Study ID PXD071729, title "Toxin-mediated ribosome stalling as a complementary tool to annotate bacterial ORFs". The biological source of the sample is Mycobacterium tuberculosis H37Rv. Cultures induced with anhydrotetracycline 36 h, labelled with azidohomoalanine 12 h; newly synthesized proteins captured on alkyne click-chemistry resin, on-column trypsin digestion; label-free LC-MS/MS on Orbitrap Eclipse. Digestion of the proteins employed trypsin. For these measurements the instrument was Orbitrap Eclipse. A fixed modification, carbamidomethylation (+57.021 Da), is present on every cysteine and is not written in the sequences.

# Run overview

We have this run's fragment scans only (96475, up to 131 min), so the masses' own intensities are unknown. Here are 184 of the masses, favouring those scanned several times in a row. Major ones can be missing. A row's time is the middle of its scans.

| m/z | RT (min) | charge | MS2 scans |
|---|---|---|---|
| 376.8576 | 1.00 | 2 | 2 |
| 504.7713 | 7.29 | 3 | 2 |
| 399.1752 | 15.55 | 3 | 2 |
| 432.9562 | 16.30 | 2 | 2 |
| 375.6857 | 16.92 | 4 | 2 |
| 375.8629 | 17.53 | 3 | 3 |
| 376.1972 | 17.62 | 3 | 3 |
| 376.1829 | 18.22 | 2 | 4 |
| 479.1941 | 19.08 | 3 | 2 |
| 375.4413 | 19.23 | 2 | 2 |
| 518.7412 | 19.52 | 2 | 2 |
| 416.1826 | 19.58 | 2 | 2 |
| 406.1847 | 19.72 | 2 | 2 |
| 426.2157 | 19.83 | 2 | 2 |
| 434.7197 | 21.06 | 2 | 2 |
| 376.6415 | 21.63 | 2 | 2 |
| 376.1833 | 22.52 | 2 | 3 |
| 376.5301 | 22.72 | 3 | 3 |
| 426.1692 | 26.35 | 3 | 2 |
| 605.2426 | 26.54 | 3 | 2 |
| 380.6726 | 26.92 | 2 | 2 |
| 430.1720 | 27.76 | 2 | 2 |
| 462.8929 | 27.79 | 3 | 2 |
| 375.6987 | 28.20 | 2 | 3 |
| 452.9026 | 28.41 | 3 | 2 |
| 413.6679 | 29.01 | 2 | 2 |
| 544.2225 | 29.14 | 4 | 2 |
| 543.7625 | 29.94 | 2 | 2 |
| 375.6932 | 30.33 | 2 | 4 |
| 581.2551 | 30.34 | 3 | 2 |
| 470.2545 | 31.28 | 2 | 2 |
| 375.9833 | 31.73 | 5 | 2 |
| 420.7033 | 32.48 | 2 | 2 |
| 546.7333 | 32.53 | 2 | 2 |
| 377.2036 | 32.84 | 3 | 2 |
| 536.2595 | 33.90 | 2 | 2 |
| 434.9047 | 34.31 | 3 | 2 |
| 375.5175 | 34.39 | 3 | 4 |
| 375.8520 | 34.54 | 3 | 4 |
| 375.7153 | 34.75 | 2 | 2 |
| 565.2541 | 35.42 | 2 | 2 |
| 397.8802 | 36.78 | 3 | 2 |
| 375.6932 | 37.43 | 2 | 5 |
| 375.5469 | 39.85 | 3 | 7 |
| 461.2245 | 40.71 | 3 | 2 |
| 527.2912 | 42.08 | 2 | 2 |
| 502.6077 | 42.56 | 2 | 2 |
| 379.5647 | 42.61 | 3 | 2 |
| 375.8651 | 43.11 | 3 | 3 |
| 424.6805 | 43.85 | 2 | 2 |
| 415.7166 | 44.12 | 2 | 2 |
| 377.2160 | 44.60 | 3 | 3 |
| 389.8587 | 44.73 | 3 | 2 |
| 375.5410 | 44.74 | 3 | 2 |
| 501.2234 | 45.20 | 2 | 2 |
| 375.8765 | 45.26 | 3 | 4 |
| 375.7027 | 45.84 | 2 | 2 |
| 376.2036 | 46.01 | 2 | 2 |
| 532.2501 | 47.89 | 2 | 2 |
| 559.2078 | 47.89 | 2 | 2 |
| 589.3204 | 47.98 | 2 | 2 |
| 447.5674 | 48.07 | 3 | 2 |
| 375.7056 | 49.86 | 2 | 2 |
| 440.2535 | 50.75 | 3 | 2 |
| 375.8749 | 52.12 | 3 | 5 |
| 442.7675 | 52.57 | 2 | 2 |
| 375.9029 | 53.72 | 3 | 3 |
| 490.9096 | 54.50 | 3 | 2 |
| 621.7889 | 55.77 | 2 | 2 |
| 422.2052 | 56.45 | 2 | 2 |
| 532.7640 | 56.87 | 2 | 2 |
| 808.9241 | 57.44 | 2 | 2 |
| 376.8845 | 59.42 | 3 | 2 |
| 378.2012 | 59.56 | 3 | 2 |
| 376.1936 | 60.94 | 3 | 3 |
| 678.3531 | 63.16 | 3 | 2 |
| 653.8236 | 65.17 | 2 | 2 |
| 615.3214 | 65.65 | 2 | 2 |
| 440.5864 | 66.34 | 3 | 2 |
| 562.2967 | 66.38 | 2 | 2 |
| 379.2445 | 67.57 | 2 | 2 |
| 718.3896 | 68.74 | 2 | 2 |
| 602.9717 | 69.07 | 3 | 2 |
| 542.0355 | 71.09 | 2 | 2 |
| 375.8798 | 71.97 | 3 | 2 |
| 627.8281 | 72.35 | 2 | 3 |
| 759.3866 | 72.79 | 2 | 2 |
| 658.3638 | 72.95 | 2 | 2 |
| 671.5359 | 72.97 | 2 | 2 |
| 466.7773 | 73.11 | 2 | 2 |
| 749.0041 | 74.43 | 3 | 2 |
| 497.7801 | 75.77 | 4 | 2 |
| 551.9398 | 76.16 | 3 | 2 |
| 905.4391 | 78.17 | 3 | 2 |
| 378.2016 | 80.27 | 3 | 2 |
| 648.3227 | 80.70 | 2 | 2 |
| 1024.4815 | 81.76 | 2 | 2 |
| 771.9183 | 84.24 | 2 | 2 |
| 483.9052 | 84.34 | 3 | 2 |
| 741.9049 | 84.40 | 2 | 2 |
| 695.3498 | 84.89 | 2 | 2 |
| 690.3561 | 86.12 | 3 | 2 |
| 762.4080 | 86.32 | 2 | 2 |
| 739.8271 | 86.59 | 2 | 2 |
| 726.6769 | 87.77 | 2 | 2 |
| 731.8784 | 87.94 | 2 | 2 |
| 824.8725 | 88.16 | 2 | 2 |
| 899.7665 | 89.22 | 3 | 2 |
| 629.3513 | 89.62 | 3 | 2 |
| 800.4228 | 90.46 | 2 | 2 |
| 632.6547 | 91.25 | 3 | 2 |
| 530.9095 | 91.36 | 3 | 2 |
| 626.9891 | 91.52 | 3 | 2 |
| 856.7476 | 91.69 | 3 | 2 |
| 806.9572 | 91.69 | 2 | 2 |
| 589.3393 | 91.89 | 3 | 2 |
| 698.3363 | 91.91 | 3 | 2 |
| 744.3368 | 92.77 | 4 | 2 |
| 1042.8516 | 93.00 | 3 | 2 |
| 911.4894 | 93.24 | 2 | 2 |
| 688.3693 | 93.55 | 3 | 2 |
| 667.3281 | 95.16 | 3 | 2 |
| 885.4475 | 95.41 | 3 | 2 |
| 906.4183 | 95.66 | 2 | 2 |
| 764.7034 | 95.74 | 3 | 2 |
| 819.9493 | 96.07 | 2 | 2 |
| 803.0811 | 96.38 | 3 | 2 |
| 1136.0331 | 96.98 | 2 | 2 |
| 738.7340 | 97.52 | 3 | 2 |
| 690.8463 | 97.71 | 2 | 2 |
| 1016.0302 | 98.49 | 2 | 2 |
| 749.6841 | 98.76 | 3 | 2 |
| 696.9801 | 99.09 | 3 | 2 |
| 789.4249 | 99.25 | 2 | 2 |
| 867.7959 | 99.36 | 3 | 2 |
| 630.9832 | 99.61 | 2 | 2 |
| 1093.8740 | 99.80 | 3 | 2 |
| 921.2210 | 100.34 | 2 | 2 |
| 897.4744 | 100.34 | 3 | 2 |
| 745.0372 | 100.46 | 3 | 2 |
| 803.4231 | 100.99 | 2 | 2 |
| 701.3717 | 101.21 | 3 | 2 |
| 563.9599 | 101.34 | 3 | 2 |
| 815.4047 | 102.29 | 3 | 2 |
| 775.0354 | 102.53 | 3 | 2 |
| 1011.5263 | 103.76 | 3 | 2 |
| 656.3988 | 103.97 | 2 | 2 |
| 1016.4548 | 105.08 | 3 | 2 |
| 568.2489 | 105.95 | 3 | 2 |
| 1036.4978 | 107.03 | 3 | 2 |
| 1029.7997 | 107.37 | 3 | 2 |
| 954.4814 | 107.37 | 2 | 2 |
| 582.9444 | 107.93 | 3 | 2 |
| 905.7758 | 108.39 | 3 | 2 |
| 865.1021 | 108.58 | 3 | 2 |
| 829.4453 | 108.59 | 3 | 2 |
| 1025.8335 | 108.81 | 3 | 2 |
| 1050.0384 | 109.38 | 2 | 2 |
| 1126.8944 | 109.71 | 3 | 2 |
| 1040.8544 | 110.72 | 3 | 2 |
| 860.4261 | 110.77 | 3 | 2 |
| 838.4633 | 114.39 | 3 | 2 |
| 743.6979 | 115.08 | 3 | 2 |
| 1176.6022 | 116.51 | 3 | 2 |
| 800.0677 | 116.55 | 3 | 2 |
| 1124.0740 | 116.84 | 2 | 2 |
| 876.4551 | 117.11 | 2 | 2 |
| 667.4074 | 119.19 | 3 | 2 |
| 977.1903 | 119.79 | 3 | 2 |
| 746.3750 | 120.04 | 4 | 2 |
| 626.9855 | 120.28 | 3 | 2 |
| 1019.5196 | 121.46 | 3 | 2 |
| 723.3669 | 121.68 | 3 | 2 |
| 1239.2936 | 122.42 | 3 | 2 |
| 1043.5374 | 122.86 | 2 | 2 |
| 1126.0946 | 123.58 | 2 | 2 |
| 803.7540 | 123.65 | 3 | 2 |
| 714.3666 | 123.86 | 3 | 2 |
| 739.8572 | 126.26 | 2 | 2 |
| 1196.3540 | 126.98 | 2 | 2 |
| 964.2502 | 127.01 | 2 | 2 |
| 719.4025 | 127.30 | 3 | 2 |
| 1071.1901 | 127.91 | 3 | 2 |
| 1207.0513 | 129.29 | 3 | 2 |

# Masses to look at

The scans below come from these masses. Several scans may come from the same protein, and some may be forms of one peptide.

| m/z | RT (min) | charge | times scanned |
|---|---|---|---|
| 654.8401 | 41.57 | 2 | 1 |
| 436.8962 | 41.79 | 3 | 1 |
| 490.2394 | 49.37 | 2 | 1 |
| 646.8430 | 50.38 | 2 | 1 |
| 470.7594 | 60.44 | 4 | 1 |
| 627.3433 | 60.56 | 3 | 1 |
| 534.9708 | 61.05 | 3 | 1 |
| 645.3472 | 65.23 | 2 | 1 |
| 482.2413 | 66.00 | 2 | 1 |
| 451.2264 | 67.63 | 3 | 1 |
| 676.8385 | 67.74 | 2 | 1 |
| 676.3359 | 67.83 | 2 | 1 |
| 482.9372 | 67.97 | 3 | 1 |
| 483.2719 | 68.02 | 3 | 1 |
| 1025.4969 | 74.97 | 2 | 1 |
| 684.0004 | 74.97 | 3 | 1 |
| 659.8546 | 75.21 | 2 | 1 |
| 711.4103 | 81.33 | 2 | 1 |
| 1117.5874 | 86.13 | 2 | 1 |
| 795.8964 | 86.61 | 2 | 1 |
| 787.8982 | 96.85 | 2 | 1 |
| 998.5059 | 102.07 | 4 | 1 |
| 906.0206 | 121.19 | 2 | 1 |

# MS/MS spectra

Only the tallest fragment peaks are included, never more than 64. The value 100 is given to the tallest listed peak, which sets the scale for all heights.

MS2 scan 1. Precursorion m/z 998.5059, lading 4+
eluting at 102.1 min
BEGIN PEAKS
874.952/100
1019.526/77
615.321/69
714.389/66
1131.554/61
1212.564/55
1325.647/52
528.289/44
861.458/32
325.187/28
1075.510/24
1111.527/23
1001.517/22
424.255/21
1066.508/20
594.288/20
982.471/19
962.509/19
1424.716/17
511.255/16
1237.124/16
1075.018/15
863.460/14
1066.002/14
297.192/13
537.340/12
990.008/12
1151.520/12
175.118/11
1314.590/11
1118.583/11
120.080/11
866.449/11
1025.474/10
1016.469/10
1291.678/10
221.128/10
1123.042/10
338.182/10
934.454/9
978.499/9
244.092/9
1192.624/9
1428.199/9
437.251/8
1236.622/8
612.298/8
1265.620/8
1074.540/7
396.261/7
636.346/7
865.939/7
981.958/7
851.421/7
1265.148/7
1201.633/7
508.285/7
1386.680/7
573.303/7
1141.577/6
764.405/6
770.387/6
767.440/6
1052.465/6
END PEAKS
What each peak is: 175.118 y1 | 528.289 y5 | 615.321 y6 | 714.389 y7 | 861.458 y8 | 962.509 y9 | 1019.526 y10 | 1118.583 y11 | 244.092 b3 | 1052.465 b10 | 1151.520 b11 | 1314.590 b12 | 981.958 b18(2+) | 1025.474 b19(2+) | 1075.018 b20(2+) | 1131.554 b21(2+) | 1236.622 b23(2+) | 1265.148 b24(2+) | 1386.680 b27(2+) | 511.255 y5-NH3 | 1001.517 y10-H2O | 1201.633 y12-H2O | 1016.469 b19-H2O(2+) | 1066.002 b20-H2O(2+) | 1066.508 b20-NH3(2+) | 1123.042 b21-NH3(2+) | 1428.199 b28-H2O(2+) | 325.187 int PLGG | 437.251 int TVVH | 120.080 immonium F | 1075.510 b20(2+)+i | 1237.124 b23(2+)+i
Rank 1: DGAQGCNLVHVYPDTVVHSVIPLGGGETVGTFVSPGQAR, strong, 90%
From: cAMP/cGMP dual specificity phosphodiesterase Rv0805 (Rv0805, P9WP65)

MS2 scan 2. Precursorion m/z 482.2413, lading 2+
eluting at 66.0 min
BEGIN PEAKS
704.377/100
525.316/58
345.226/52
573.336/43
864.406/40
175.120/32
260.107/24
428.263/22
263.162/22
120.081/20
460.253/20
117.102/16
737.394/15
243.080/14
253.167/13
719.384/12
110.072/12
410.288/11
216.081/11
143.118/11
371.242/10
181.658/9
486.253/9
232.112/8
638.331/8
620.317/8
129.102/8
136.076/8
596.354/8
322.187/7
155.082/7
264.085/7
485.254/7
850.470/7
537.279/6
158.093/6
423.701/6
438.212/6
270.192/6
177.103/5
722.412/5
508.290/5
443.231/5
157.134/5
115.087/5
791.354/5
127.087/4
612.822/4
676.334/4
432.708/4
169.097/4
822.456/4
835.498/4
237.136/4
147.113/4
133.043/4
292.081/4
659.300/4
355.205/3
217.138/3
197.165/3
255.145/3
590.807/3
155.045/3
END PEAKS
What each peak is: 175.120 y1 | 345.226 y3 | 460.253 y4 | 573.336 y5 | 704.377 y6 | 864.406 y7 | 432.708 y7(2+) | 260.107 b2 | 158.093 y1-NH3 | 270.192 y2-H2O | 423.701 y7-H2O(2+) | 232.112 a2 | 264.085 int CM-CO | 292.081 int CM | 133.043 immonium C(cam)
Rank 1: VCMIDGLR, very strong, 99%
From: cAMP/cGMP dual specificity phosphodiesterase Rv0805 (Rv0805, P9WP65)
Looks chimeric with: GSGVHVTVLAPGPVR, charge 3, m/z 482.61; its peaks: 371.242 y3 | 428.263 y4 | 438.212 b5 | 525.316 y5 | 537.279 b6 | 596.354 y6 | 638.331 b7 | 737.394 b8

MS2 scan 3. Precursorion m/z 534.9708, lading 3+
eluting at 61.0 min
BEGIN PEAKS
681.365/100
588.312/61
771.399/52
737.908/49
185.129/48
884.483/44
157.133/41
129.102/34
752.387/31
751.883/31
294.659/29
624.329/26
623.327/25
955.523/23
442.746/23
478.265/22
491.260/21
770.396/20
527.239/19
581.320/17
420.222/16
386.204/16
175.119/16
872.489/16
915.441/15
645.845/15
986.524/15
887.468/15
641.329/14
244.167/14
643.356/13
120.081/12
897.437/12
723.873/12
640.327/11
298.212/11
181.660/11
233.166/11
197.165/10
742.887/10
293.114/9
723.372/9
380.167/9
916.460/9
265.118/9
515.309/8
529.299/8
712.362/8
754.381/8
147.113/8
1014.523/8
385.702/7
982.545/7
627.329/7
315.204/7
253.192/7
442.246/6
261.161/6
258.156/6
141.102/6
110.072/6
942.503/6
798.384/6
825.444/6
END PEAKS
What each peak is: 175.119 y1 | 515.309 y4 | 258.156 y4(2+) | 581.320 y10(2+) | 645.845 y11(2+) | 681.365 y12(2+) | 737.908 y13(2+) | 529.299 b5 | 627.329 y5-NH3 | 887.468 y7-NH3 | 120.081 immonium F
Rank 1: KIAESGIFIEPSRR, very strong, 99%
From: cAMP/cGMP dual specificity phosphodiesterase Rv0805 (Rv0805, P9WP65)
Looks chimeric with: IALFGNHAPK, charge 2, m/z 534.30; its peaks: 147.113 y1 | 185.129 b2 | 244.167 y2 | 298.212 b3 | 315.204 y3 | 623.327 y6 | 770.396 y7

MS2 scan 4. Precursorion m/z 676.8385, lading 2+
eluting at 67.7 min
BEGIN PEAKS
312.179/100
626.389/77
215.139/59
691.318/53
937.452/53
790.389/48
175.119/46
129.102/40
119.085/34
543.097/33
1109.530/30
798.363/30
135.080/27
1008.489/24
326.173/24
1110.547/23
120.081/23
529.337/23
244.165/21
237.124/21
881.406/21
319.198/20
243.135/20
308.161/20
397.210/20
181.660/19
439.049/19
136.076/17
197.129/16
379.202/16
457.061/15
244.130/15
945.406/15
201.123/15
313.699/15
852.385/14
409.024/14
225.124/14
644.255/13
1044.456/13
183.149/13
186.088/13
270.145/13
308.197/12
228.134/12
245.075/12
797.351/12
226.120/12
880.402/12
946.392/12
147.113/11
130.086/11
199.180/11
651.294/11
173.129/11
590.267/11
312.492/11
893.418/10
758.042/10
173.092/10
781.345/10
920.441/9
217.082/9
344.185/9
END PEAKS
What each peak is: 175.119 y1 | 312.179 y2 | 590.267 y4 | 691.318 y5 | 790.389 y6 | 937.452 y7 | 1008.489 y8 | 1109.530 y9 | 243.135 b2 | 344.185 b3 | 920.441 y7-NH3 | 225.124 b2-H2O | 326.173 b3-H2O | 397.210 b4-H2O | 215.139 a2 | 173.092 int TA | 173.129 int VT-CO | 201.123 int VT | 120.081 immonium F | 136.076 immonium Y
Rank 1: ELTAFVTYDHR via the M+1 peak, very strong, 99%
From: Ribonuclease VapC47 (vapC47, P9WF49)

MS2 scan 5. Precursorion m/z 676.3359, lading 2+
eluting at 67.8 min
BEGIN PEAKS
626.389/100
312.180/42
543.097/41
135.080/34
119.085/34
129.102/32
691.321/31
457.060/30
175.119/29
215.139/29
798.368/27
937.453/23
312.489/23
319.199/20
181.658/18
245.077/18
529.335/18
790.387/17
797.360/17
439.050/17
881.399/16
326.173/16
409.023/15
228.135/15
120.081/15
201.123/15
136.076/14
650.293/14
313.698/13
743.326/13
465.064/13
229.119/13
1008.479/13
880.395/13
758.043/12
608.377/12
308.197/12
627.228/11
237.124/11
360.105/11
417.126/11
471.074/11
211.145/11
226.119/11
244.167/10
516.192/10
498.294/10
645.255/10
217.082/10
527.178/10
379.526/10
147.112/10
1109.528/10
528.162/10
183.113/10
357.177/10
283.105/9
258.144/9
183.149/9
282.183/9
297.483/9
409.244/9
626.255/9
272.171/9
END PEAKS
What each peak is: 175.119 y1 | 312.180 y2 | 691.321 y5 | 790.387 y6 | 937.453 y7 | 1008.479 y8 | 1109.528 y9 | 326.173 b3-H2O | 215.139 a2 | 120.081 immonium F | 136.076 immonium Y
Rank 1: ELTAFVTYDHR, very strong, 99%
From: Ribonuclease VapC47 (vapC47, P9WF49)
Looks chimeric with: VQEGDDVLDEDGQPPITAK, charge 3, m/z 675.99; its peaks: 147.112 y1 | 228.135 b2 | 319.199 y3 | 357.177 b3 | 529.335 y5 | 626.389 y6 | 743.326 b7

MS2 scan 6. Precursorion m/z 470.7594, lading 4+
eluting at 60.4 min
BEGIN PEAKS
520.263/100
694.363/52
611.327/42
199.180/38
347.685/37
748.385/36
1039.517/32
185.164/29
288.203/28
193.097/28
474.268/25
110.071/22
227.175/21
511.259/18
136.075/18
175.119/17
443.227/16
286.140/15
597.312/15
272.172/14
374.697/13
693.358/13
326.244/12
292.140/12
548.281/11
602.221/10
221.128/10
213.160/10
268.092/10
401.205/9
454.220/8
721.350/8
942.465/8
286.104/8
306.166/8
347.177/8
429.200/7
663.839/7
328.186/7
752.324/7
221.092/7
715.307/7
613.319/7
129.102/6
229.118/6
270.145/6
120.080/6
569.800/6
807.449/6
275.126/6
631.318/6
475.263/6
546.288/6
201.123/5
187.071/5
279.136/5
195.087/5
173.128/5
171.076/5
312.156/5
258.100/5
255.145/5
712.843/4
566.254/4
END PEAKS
What each peak is: 175.119 y1 | 288.203 y2 | 474.268 y4 | 611.327 y5 | 306.166 y5(2+) | 748.385 y6 | 374.697 y6(2+) | 443.227 y7(2+) | 942.465 y8 | 1039.517 y9 | 520.263 y9(2+) | 347.177 y9(3+) | 569.800 y10(2+) | 613.319 y11(2+) | 663.839 y12(2+) | 721.350 y13(2+) | 227.175 b2 | 326.244 b3 | 511.259 y9-H2O(2+) | 712.843 y13-NH3(2+) | 199.180 a2 | 185.164 int IV-CO | 187.071 int GE | 195.087 int GH | 201.123 int LD-CO | 213.160 int IV | 229.118 int LD | 275.126 int HH | 292.140 int PGH | 328.186 int VLD | 429.200 int PGHH | 110.071 immonium H
Rank 1: IIVLDTSVPGHHHGEIR, very strong, 99%
From: cAMP/cGMP dual specificity phosphodiesterase Rv0805 (Rv0805, P9WP65)

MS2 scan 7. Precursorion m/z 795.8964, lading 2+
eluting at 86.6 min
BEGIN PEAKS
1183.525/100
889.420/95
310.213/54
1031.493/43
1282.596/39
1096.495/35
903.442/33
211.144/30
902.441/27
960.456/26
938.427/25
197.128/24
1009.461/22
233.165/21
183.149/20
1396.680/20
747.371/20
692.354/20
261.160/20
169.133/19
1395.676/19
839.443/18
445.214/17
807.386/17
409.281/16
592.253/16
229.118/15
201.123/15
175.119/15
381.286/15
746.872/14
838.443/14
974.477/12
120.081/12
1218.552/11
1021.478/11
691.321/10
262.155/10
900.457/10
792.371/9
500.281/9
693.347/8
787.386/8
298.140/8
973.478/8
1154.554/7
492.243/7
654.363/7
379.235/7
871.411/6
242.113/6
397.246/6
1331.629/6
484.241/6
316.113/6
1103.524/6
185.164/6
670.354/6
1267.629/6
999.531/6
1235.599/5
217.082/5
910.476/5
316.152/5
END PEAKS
What each peak is: 175.119 y1 | 500.281 y4 | 902.441 y8 | 973.478 y9 | 261.160 b2 | 838.443 y8-CH4SO | 233.165 a2 | 787.386 prec-NH3(2+) | 120.081 immonium F
Rank 1: FLLDEAPSM[+15.9949]APLDR, strong, 90%
From: cAMP/cGMP dual specificity phosphodiesterase Rv0805 (Rv0805, P9WP65)
Looks chimeric with: VPLVSSAMDTVTESR, charge 2, m/z 796.40; its peaks: 197.128 b2 | 310.213 b3 | 409.281 b4 | 492.243 y4 | 692.354 y6 | 807.386 y7 | 938.427 y8 | 1009.461 y9 | 1096.495 y10 | 1183.525 y11 | 1282.596 y12 | 1395.676 y13

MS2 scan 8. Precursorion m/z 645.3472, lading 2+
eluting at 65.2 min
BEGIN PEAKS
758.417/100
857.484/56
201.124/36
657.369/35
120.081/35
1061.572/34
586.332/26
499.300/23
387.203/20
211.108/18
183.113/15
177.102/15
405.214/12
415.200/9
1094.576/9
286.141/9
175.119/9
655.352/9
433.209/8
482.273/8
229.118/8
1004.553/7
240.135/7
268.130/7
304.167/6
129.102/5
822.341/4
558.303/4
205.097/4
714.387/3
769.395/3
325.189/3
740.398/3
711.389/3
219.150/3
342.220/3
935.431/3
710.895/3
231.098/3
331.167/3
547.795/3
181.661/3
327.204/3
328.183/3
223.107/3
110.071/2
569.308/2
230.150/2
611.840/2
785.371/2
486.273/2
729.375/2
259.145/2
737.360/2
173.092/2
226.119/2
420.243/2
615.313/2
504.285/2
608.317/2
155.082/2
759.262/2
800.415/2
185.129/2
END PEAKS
What each peak is: 175.119 y1 | 499.300 y5 | 586.332 y6 | 657.369 y7 | 758.417 y8 | 857.484 y9 | 1004.553 y10 | 1061.572 y11 | 229.118 b2 | 286.141 b3 | 433.209 b4 | 482.273 y5-NH3 | 569.308 y6-NH3 | 420.243 y9-H2O(2+) | 211.108 b2-H2O | 268.130 b3-H2O | 415.200 b4-H2O | 615.313 b6-H2O | 201.124 a2 | 405.214 a4 | 155.082 int PG | 173.092 int TA | 177.102 int GF-CO | 205.097 int GF | 226.119 int PGA | 304.167 int VGF | 325.189 int PGAV | 120.081 immonium F
Rank 1: EVGFVTASPGAVR, very strong, 99%
From: Ribonuclease VapC47 (vapC47, P9WF49)
Looks chimeric with: YHEYGTAIMVNPPGTQR, charge 3, m/z 645.31; its peaks: 558.303 y5 | 655.352 y6 | 769.395 y7 | 822.341 b7 | 935.431 b8

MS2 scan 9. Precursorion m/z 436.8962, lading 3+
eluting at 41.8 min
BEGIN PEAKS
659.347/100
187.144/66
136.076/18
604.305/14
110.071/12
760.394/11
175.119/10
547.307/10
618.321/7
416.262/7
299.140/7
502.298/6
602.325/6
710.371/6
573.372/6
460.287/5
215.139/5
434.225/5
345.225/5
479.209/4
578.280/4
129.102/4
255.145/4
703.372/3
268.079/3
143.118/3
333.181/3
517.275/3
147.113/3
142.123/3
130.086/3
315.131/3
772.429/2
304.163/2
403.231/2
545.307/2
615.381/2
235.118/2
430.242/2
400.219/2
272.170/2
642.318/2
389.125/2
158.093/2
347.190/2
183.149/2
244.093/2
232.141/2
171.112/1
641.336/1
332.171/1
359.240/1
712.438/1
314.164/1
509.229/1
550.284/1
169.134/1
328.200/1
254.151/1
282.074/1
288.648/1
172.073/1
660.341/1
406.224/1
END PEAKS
What each peak is: 175.119 y1 | 272.170 y2 | 430.242 y4 | 517.275 y5 | 618.321 y6 | 235.118 b2 | 332.171 b3 | 479.209 b4 | 578.280 b5 | 158.093 y1-NH3 | 255.145 y2-NH3 | 314.164 b3-H2O | 550.284 a5 | 110.071 immonium H
Rank 1: HPPM[+15.9949]VLTSSAPR, strong, 90%
From: cAMP/cGMP dual specificity phosphodiesterase Rv0805 (Rv0805, P9WP65)
Looks chimeric with: KSHGSVPIVVER, charge 3, m/z 436.59; its peaks: 304.163 y2 | 403.231 y3 | 502.298 y4 | 615.381 y5 | 712.438 y6

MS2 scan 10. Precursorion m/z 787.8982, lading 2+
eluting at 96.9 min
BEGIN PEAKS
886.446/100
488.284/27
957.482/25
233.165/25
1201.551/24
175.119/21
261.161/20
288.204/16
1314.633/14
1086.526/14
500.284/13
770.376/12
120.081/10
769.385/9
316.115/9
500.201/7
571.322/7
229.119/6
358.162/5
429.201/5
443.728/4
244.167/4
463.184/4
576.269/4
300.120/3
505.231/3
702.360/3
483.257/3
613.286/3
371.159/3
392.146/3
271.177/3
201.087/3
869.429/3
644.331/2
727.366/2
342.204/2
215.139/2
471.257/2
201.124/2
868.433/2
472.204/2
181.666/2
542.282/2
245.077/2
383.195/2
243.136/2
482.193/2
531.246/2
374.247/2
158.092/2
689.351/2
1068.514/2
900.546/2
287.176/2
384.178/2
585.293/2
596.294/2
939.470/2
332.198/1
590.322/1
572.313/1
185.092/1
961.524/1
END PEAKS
Compared with scan 7, the neutral mass is about 16.00 Da lighter. Shared peaks include that scan's b2, y1 and y4. Moved by the same mass: scan 7's y8 to 886.446, y9 to 957.482.
What each peak is: 175.119 y1 | 500.284 y4 | 571.322 y5 | 702.360 y6 | 886.446 y8 | 443.728 y8(2+) | 957.482 y9 | 1086.526 y10 | 1201.551 y11 | 1314.633 y12 | 261.161 b2 | 374.247 b3 | 689.351 b6 | 158.092 y1-NH3 | 483.257 y4-NH3 | 868.433 y8-H2O | 869.429 y8-NH3 | 939.470 y9-H2O | 1068.514 y10-H2O | 471.257 b4-H2O | 233.165 a2 | 185.092 int PS | 201.087 int EA | 201.124 int LD-CO | 229.119 int LD | 245.077 int DE | 316.115 int DEA | 342.204 int LLD | 358.162 int LDE | 429.201 int LDEA | 120.081 immonium F
Rank 1: FLLDEAPSMAPLDR, very strong, 98%
From: cAMP/cGMP dual specificity phosphodiesterase Rv0805 (Rv0805, P9WP65)

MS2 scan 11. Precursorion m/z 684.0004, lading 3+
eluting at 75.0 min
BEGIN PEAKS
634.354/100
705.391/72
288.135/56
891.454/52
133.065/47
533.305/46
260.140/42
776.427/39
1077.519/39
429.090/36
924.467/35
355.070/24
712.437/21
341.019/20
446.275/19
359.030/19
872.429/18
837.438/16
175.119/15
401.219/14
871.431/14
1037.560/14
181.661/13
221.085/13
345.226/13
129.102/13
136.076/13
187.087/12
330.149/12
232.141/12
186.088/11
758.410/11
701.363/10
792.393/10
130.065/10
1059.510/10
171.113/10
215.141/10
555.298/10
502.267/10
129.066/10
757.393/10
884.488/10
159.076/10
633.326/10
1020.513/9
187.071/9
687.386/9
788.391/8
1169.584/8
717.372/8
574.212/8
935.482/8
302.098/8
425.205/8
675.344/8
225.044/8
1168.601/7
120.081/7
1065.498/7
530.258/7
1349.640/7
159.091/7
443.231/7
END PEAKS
What each peak is: 175.119 y1 | 232.141 y2 | 345.226 y3 | 446.275 y4 | 533.305 y5 | 634.354 y6 | 705.391 y7 | 776.427 y8 | 891.454 y9 | 1077.519 y11 | 1349.640 y14 | 288.135 b2 | 401.219 b3 | 502.267 b4 | 701.363 b6 | 788.391 b7 | 687.386 y7-H2O | 758.410 y8-H2O | 1059.510 y11-H2O | 530.258 y11-H2O(2+) | 555.298 b5-H2O | 260.140 a2 | 159.076 int GE-CO | 171.113 int LG | 186.088 int GQ | 187.071 int GE | 215.141 int LT | 302.098 int GED | 159.091 immonium W
Rank 1: TWLTAQSGQGEDAATSTLGR, very strong, 99%
From: Ribonuclease VapC47 (vapC47, P9WF49)
Looks chimeric with: TPMISPTTIYDK, charge 2, m/z 683.85; its peaks: 330.149 b3 | 425.205 y3 | 443.231 b4 | 837.438 y7 | 924.467 y8 | 1037.560 y9 | 1168.601 y10

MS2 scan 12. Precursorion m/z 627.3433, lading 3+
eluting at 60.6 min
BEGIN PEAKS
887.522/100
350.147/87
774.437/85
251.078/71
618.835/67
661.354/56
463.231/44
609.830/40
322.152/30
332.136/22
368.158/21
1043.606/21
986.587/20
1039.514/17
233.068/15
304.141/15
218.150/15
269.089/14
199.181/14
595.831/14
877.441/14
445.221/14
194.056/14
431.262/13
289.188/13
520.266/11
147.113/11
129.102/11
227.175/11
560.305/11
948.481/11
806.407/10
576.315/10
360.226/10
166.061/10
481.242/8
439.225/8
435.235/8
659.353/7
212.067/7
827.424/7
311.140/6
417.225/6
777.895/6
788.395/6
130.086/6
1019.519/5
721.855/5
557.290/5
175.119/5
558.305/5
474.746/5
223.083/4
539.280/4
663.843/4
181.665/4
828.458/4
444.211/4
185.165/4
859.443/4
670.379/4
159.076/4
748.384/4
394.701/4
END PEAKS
Same neutral mass as scan 6, in a different charge state and at about the same time. Shared peaks include scan 6's b2, y1, y6, y9, y9(2+) and y12(2+).
What each peak is: 175.119 y1 | 748.384 y6 | 1039.514 y9 | 520.266 y9(2+) | 663.843 y12(2+) | 777.895 y14(2+) | 827.424 y15(2+) | 227.175 b2 | 463.231 y8-NH3(2+) | 199.181 a2
Rank 1: IIVLDTSVPGHHHGEIR, strong, 90%
From: cAMP/cGMP dual specificity phosphodiesterase Rv0805 (Rv0805, P9WP65)

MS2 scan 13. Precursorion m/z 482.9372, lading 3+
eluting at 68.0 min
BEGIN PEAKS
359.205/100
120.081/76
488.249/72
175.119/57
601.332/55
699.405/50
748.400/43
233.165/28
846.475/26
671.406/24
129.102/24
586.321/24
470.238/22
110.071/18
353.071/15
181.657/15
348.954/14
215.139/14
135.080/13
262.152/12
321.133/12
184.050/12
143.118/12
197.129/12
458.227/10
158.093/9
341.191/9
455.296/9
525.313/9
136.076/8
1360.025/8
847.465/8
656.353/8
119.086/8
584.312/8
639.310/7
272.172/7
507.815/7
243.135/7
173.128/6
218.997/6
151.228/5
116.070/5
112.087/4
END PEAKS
What each peak is: 175.119 y1 | 262.152 y2 | 359.205 y3 | 488.249 y4 | 601.332 y5 | 748.400 y6 | 586.321 b6 | 699.405 b7 | 846.475 b8 | 158.093 y1-NH3 | 341.191 y3-H2O | 470.238 y4-H2O | 671.406 a7 | 215.139 int IE-CO | 243.135 int IE | 112.087 immonium R-NH3 | 120.081 immonium F
Rank 1: KIAESGIFIEPSR, very strong, 99%
From: cAMP/cGMP dual specificity phosphodiesterase Rv0805 (Rv0805, P9WP65)

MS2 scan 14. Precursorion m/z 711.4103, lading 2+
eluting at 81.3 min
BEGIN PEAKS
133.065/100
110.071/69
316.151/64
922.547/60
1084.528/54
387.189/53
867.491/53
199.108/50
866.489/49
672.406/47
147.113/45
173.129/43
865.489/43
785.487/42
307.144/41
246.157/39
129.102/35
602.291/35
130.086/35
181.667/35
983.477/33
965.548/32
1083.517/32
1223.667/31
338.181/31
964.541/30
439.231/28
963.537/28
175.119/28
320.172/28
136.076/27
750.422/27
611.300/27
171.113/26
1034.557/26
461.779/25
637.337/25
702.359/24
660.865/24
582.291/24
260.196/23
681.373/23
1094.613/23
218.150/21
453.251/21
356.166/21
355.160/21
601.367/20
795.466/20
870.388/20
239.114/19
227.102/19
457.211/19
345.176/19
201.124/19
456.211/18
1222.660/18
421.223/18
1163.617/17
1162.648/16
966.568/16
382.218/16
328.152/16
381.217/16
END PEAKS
What each peak is: 147.113 y1 | 260.196 y2 | 601.367 y6 | 672.406 y7 | 785.487 y8 | 922.547 y9 | 461.779 y9(2+) | 201.124 b2 | 316.151 b3 | 387.189 b4 | 637.337 b6 | 750.422 b7 | 963.537 b10 | 1034.557 b11 | 129.102 y1-H2O | 130.086 y1-NH3 | 173.129 a2 | 110.071 immonium H | 964.541 b10+i | 965.548 b10+2i
Rank 1: SLDAIHLAAAAQIK, very strong, 99%
From: Ribonuclease VapC47 (vapC47, P9WF49)

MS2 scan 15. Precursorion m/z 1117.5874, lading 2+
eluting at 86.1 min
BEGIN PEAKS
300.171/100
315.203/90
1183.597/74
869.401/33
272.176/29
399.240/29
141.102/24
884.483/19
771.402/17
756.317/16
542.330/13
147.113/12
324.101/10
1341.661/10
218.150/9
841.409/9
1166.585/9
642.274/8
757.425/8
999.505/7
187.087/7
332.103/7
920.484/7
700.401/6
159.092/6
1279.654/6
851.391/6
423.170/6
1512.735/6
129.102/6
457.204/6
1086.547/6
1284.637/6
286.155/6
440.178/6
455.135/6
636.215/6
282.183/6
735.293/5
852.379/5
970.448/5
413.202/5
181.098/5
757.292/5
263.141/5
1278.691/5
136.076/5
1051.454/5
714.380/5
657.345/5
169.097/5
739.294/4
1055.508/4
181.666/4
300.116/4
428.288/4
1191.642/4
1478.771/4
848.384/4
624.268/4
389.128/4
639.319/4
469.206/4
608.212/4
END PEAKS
What each peak is: 147.113 y1 | 700.401 y6 | 757.425 y7 | 920.484 y8 | 1191.642 y11 | 1278.691 y12 | 1478.771 y14 | 129.102 y1-H2O | 639.319 b8-H2O | 1183.597 b14-H2O | 136.076 immonium Y
Rank 1: AVGADGSVVTVSGTLYGPQLSQK, strong, 90%
From: D-3-phosphoglycerate dehydrogenase (serA, P9WNX3)

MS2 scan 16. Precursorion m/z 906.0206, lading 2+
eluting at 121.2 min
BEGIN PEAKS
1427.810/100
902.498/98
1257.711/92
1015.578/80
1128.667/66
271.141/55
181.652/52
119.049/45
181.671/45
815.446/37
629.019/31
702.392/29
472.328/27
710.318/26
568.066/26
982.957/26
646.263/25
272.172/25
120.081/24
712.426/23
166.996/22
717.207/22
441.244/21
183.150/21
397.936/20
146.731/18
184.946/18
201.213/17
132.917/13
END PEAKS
What each peak is: 472.328 y4 | 702.392 y6 | 902.498 y8 | 1015.578 y9 | 1128.667 y10 | 1257.711 y11 | 1427.810 y13 | 271.141 b3 | 441.244 b5
Rank 1: AAQLGIELLSLDDLLAR, very strong, 99%
From: D-3-phosphoglycerate dehydrogenase (serA, P9WNX3)

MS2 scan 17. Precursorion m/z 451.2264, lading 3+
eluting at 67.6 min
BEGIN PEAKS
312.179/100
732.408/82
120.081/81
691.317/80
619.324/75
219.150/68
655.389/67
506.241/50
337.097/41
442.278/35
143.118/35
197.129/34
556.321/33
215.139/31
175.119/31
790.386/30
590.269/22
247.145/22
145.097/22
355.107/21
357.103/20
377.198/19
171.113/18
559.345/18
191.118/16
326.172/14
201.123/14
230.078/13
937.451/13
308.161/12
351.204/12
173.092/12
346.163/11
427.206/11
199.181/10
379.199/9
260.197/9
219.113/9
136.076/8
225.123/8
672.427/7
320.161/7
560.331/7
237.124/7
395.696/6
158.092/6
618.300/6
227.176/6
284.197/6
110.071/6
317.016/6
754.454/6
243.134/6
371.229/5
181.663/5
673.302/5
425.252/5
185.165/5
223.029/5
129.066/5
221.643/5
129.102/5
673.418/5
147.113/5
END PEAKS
Same neutral mass as scan 5, in a different charge state and at about the same time. Recurring here: that scan's y1, y2, y5, y6 and y7.
What each peak is: 175.119 y1 | 312.179 y2 | 427.206 y3 | 590.269 y4 | 691.317 y5 | 346.163 y5(2+) | 790.386 y6 | 395.696 y6(2+) | 937.451 y7 | 243.134 b2 | 158.092 y1-NH3 | 673.302 y5-H2O | 225.123 b2-H2O | 326.172 b3-H2O | 215.139 a2 | 320.161 int TAF | 110.071 immonium H | 120.081 immonium F | 136.076 immonium Y
Rank 1: ELTAFVTYDHR, very strong, 99%
From: Ribonuclease VapC47 (vapC47, P9WF49)
Looks chimeric with: AVILEAMR, charge 2, m/z 451.76; its peaks: 171.113 b2 | 284.197 b3 | 377.198 y3 | 506.241 y4 | 619.324 y5 | 732.408 y6

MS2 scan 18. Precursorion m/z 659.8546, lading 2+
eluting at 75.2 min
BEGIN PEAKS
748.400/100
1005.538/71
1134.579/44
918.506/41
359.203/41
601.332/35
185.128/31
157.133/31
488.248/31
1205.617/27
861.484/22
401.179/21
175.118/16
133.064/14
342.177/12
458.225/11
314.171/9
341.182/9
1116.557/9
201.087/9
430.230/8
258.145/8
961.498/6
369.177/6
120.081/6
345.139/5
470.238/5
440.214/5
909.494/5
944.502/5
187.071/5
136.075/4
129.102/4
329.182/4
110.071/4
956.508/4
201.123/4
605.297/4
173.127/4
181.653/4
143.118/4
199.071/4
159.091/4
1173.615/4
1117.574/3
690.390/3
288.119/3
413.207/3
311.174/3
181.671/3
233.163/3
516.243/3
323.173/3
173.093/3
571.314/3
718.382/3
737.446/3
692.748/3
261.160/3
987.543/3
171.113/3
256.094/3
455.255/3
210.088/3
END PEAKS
Against scan 13, this peptide measures about 128.10 Da lighter. The peaks in common include scan 13's y1, y3, y4, y5 and y6. Shifted by that mass: that scan's b6 to 458.225 (b5 here), b7 to 571.314 (b6 here), b8 to 718.382 (b7 here).
What each peak is: 175.118 y1 | 359.203 y3 | 488.248 y4 | 601.332 y5 | 748.400 y6 | 861.484 y7 | 918.506 y8 | 1005.538 y9 | 1134.579 y10 | 1205.617 y11 | 185.128 b2 | 314.171 b3 | 458.225 b5 | 571.314 b6 | 718.382 b7 | 342.177 y3-NH3 | 470.238 y4-H2O | 440.214 b5-H2O | 157.133 a2 | 430.230 a5 | 143.118 int GI-CO | 171.113 int GI | 173.093 int AE-CO | 201.087 int AE | 233.163 int IF-CO | 258.145 int SGI | 261.160 int IF | 288.119 int AES | 345.139 int AESG | 120.081 immonium F
Rank 1: IAESGIFIEPSR, very strong, 99%
From: cAMP/cGMP dual specificity phosphodiesterase Rv0805 (Rv0805, P9WP65)

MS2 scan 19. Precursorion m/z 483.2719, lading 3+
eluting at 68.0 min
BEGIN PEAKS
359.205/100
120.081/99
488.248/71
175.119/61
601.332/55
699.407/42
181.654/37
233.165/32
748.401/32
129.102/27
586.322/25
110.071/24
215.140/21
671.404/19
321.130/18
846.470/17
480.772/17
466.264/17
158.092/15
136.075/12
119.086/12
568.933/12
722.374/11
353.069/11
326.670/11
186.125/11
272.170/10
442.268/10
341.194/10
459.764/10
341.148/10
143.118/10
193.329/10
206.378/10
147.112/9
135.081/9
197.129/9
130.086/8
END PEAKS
What each peak is: 175.119 y1 | 359.205 y3 | 488.248 y4 | 601.332 y5 | 748.401 y6 | 442.268 b4 | 586.322 b6 | 699.407 b7 | 846.470 b8 | 158.092 y1-NH3 | 341.194 y3-H2O | 120.081 immonium F
Rank 1: KIAESGIFIEPSR via the M+1 peak, very strong, 99%
From: cAMP/cGMP dual specificity phosphodiesterase Rv0805 (Rv0805, P9WP65)

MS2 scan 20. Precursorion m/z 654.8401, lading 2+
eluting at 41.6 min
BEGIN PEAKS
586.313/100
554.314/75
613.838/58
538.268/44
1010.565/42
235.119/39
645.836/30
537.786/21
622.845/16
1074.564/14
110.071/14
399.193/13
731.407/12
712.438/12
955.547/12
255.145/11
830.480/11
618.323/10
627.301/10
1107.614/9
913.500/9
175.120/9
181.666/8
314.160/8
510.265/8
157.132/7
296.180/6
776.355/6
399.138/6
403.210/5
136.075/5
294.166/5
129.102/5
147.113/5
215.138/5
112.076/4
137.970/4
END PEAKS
The same neutral mass as scan 9, in a different charge state and at about the same time. Shared peaks include that scan's b2, y1 and y6.
What each peak is: 175.120 y1 | 618.323 y6 | 731.407 y7 | 830.480 y8 | 1074.564 y10 | 537.786 y10(2+) | 586.313 y11(2+) | 235.119 b2 | 255.145 y2-NH3 | 1010.565 y10-CH4SO | 1107.614 y11-CH4SO | 554.314 y11-CH4SO(2+) | 314.160 b3-H2O | 622.845 prec-CH4SO(2+) | 645.836 prec-H2O(2+) | 215.138 int LT | 110.071 immonium H
Rank 1: HPPM[+15.9949]VLTSSAPR, very strong, 99%
From: cAMP/cGMP dual specificity phosphodiesterase Rv0805 (Rv0805, P9WP65)

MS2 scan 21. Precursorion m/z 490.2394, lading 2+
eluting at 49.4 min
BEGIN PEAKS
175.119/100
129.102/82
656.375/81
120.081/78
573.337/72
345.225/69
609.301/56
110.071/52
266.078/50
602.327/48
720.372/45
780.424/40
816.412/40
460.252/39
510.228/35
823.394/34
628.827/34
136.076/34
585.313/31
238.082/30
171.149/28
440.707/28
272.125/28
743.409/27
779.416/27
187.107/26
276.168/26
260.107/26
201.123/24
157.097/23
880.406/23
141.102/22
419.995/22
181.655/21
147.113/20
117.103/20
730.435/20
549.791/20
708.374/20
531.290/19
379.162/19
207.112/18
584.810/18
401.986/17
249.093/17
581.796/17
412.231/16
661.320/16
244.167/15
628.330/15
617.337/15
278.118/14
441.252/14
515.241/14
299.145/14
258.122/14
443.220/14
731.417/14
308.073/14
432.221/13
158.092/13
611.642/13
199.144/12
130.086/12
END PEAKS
Compared with scan 2, the neutral mass is about 16.00 Da heavier. Shared peaks include that scan's b2, y1, y3, y4 and y5. Shifted by that mass, divided by the ion's charge: that scan's y6 to 720.372, y7 to 880.406, y7(2+) to 440.707.
What each peak is: 175.119 y1 | 345.225 y3 | 460.252 y4 | 573.337 y5 | 720.372 y6 | 880.406 y7 | 440.707 y7(2+) | 260.107 b2 | 158.092 y1-NH3 | 656.375 y6-CH4SO
Rank 1: VCM[+15.9949]IDGLR, very strong, 99%
From: cAMP/cGMP dual specificity phosphodiesterase Rv0805 (Rv0805, P9WP65)

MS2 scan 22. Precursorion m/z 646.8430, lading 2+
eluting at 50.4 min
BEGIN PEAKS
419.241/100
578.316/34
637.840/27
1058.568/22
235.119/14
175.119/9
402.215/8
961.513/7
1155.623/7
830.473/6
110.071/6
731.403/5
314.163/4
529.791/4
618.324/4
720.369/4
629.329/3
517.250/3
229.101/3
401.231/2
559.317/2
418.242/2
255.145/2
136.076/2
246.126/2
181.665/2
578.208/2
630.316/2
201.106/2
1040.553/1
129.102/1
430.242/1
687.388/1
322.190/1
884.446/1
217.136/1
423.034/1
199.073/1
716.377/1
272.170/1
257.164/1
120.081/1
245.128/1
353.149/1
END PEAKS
Relative to scan 20, this peptide measures about 15.99 Da lighter. Recurring here: scan 20's b2, y1, y6, y7 and y8. Shifted by that mass, divided by the ion's charge: that scan's y10 to 1058.568, y10(2+) to 529.791, y11(2+) to 578.316.
What each peak is: 175.119 y1 | 272.170 y2 | 430.242 y4 | 618.324 y6 | 731.403 y7 | 830.473 y8 | 961.513 y9 | 1058.568 y10 | 529.791 y10(2+) | 1155.623 y11 | 578.316 y11(2+) | 235.119 b2 | 255.145 y2-NH3 | 1040.553 y10-H2O | 314.163 b3-H2O | 637.840 prec-H2O(2+) | 201.106 int PM-CO | 229.101 int PM | 629.329 int PMVLTS | 110.071 immonium H
Rank 1: HPPMVLTSSAPR, very strong, 99%
From: cAMP/cGMP dual specificity phosphodiesterase Rv0805 (Rv0805, P9WP65)

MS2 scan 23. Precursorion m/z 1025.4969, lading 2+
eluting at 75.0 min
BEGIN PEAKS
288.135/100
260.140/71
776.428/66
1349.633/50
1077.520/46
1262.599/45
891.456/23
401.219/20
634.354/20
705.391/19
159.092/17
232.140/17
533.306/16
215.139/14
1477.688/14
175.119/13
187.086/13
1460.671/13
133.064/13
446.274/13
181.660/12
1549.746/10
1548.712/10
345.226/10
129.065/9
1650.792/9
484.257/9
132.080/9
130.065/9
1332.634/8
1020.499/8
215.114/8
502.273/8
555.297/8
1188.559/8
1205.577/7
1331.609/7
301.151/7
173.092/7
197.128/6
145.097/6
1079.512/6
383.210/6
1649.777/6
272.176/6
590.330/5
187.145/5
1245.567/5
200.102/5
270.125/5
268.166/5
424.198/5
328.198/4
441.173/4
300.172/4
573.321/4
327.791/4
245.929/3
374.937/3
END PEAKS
The same neutral mass as scan 11, in a different charge state and at about the same time. Shared peaks include scan 11's y4, y5, y6, y7, y8, y9, y11 and y14.
What each peak is: 175.119 y1 | 232.140 y2 | 345.226 y3 | 446.274 y4 | 533.306 y5 | 634.354 y6 | 705.391 y7 | 776.428 y8 | 891.456 y9 | 1020.499 y10 | 1077.520 y11 | 1205.577 y12 | 1262.599 y13 | 1349.633 y14 | 1477.688 y15 | 1649.777 y17 | 288.135 b2 | 401.219 b3 | 215.114 y2-NH3 | 328.198 y3-NH3 | 1188.559 y12-NH3 | 1245.567 y13-NH3 | 1460.671 y15-NH3 | 270.125 b2-H2O | 383.210 b3-H2O | 484.257 b4-H2O | 555.297 b5-H2O | 260.140 a2 | 145.097 int TA-CO | 173.092 int TA | 187.145 int LT-CO | 197.128 int LT-H2O | 200.102 int AQ | 215.139 int LT | 272.176 int WL-CO | 300.172 int WL | 301.151 int TAQ | 159.092 immonium W | 1650.792 y17+i
Rank 1: TWLTAQSGQGEDAATSTLGR, very strong, 99%
From: Ribonuclease VapC47 (vapC47, P9WF49)

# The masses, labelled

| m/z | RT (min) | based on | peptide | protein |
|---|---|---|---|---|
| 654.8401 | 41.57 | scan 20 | HPPM[+15.9949]VLTSSAPR | Rv0805 |
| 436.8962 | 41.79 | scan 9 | HPPM[+15.9949]VLTSSAPR | Rv0805 |
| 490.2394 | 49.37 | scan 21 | VCM[+15.9949]IDGLR | Rv0805 |
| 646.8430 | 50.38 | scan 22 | HPPMVLTSSAPR | Rv0805 |
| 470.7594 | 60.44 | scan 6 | IIVLDTSVPGHHHGEIR | Rv0805 |
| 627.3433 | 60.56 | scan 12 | IIVLDTSVPGHHHGEIR | Rv0805 |
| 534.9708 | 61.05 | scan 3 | KIAESGIFIEPSRR | Rv0805 |
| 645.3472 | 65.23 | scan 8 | EVGFVTASPGAVR | vapC47 |
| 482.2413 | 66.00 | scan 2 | VCMIDGLR | Rv0805 |
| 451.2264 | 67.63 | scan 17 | ELTAFVTYDHR | vapC47 |
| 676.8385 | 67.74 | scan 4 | ELTAFVTYDHR via the M+1 peak | vapC47 |
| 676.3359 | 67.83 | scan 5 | ELTAFVTYDHR | vapC47 |
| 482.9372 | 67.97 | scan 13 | KIAESGIFIEPSR | Rv0805 |
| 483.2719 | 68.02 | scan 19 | KIAESGIFIEPSR via the M+1 peak | Rv0805 |
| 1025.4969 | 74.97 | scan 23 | TWLTAQSGQGEDAATSTLGR | vapC47 |
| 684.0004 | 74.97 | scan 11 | TWLTAQSGQGEDAATSTLGR | vapC47 |
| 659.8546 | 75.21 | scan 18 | IAESGIFIEPSR | Rv0805 |
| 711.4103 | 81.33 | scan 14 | SLDAIHLAAAAQIK | vapC47 |
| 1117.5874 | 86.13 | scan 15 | AVGADGSVVTVSGTLYGPQLSQK | serA |
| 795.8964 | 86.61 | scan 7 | FLLDEAPSM[+15.9949]APLDR | Rv0805 |
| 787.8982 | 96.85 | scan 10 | FLLDEAPSMAPLDR | Rv0805 |
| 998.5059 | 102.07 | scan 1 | DGAQGCNLVHVYPDTVVHSVIPLGGGETVGTFVSPGQAR | Rv0805 |
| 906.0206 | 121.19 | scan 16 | AAQLGIELLSLDDLLAR | serA |

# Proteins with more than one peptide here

- Scans 1, 2, 3, 6, 7, 9, 10, 12, 13, 18, 19, 20, 21 and 22: 8 peptides of cAMP/cGMP dual specificity phosphodiesterase Rv0805 (Rv0805, P9WP65). These scans cover residues 107-145, 244-282, 284-297 and 303-314 of its 318 residues.
- Scans 4, 5, 8, 11, 14, 17 and 23: 4 peptides of Ribonuclease VapC47 (vapC47, P9WF49). These scans cover residues 24-43, 92-105, 107-117 and 124-136 of its 136 residues.
- Scans 15 and 16: 2 peptides of D-3-phosphoglycerate dehydrogenase (serA, P9WNX3). These scans cover residues 179-195 and 416-438 of its 528 residues.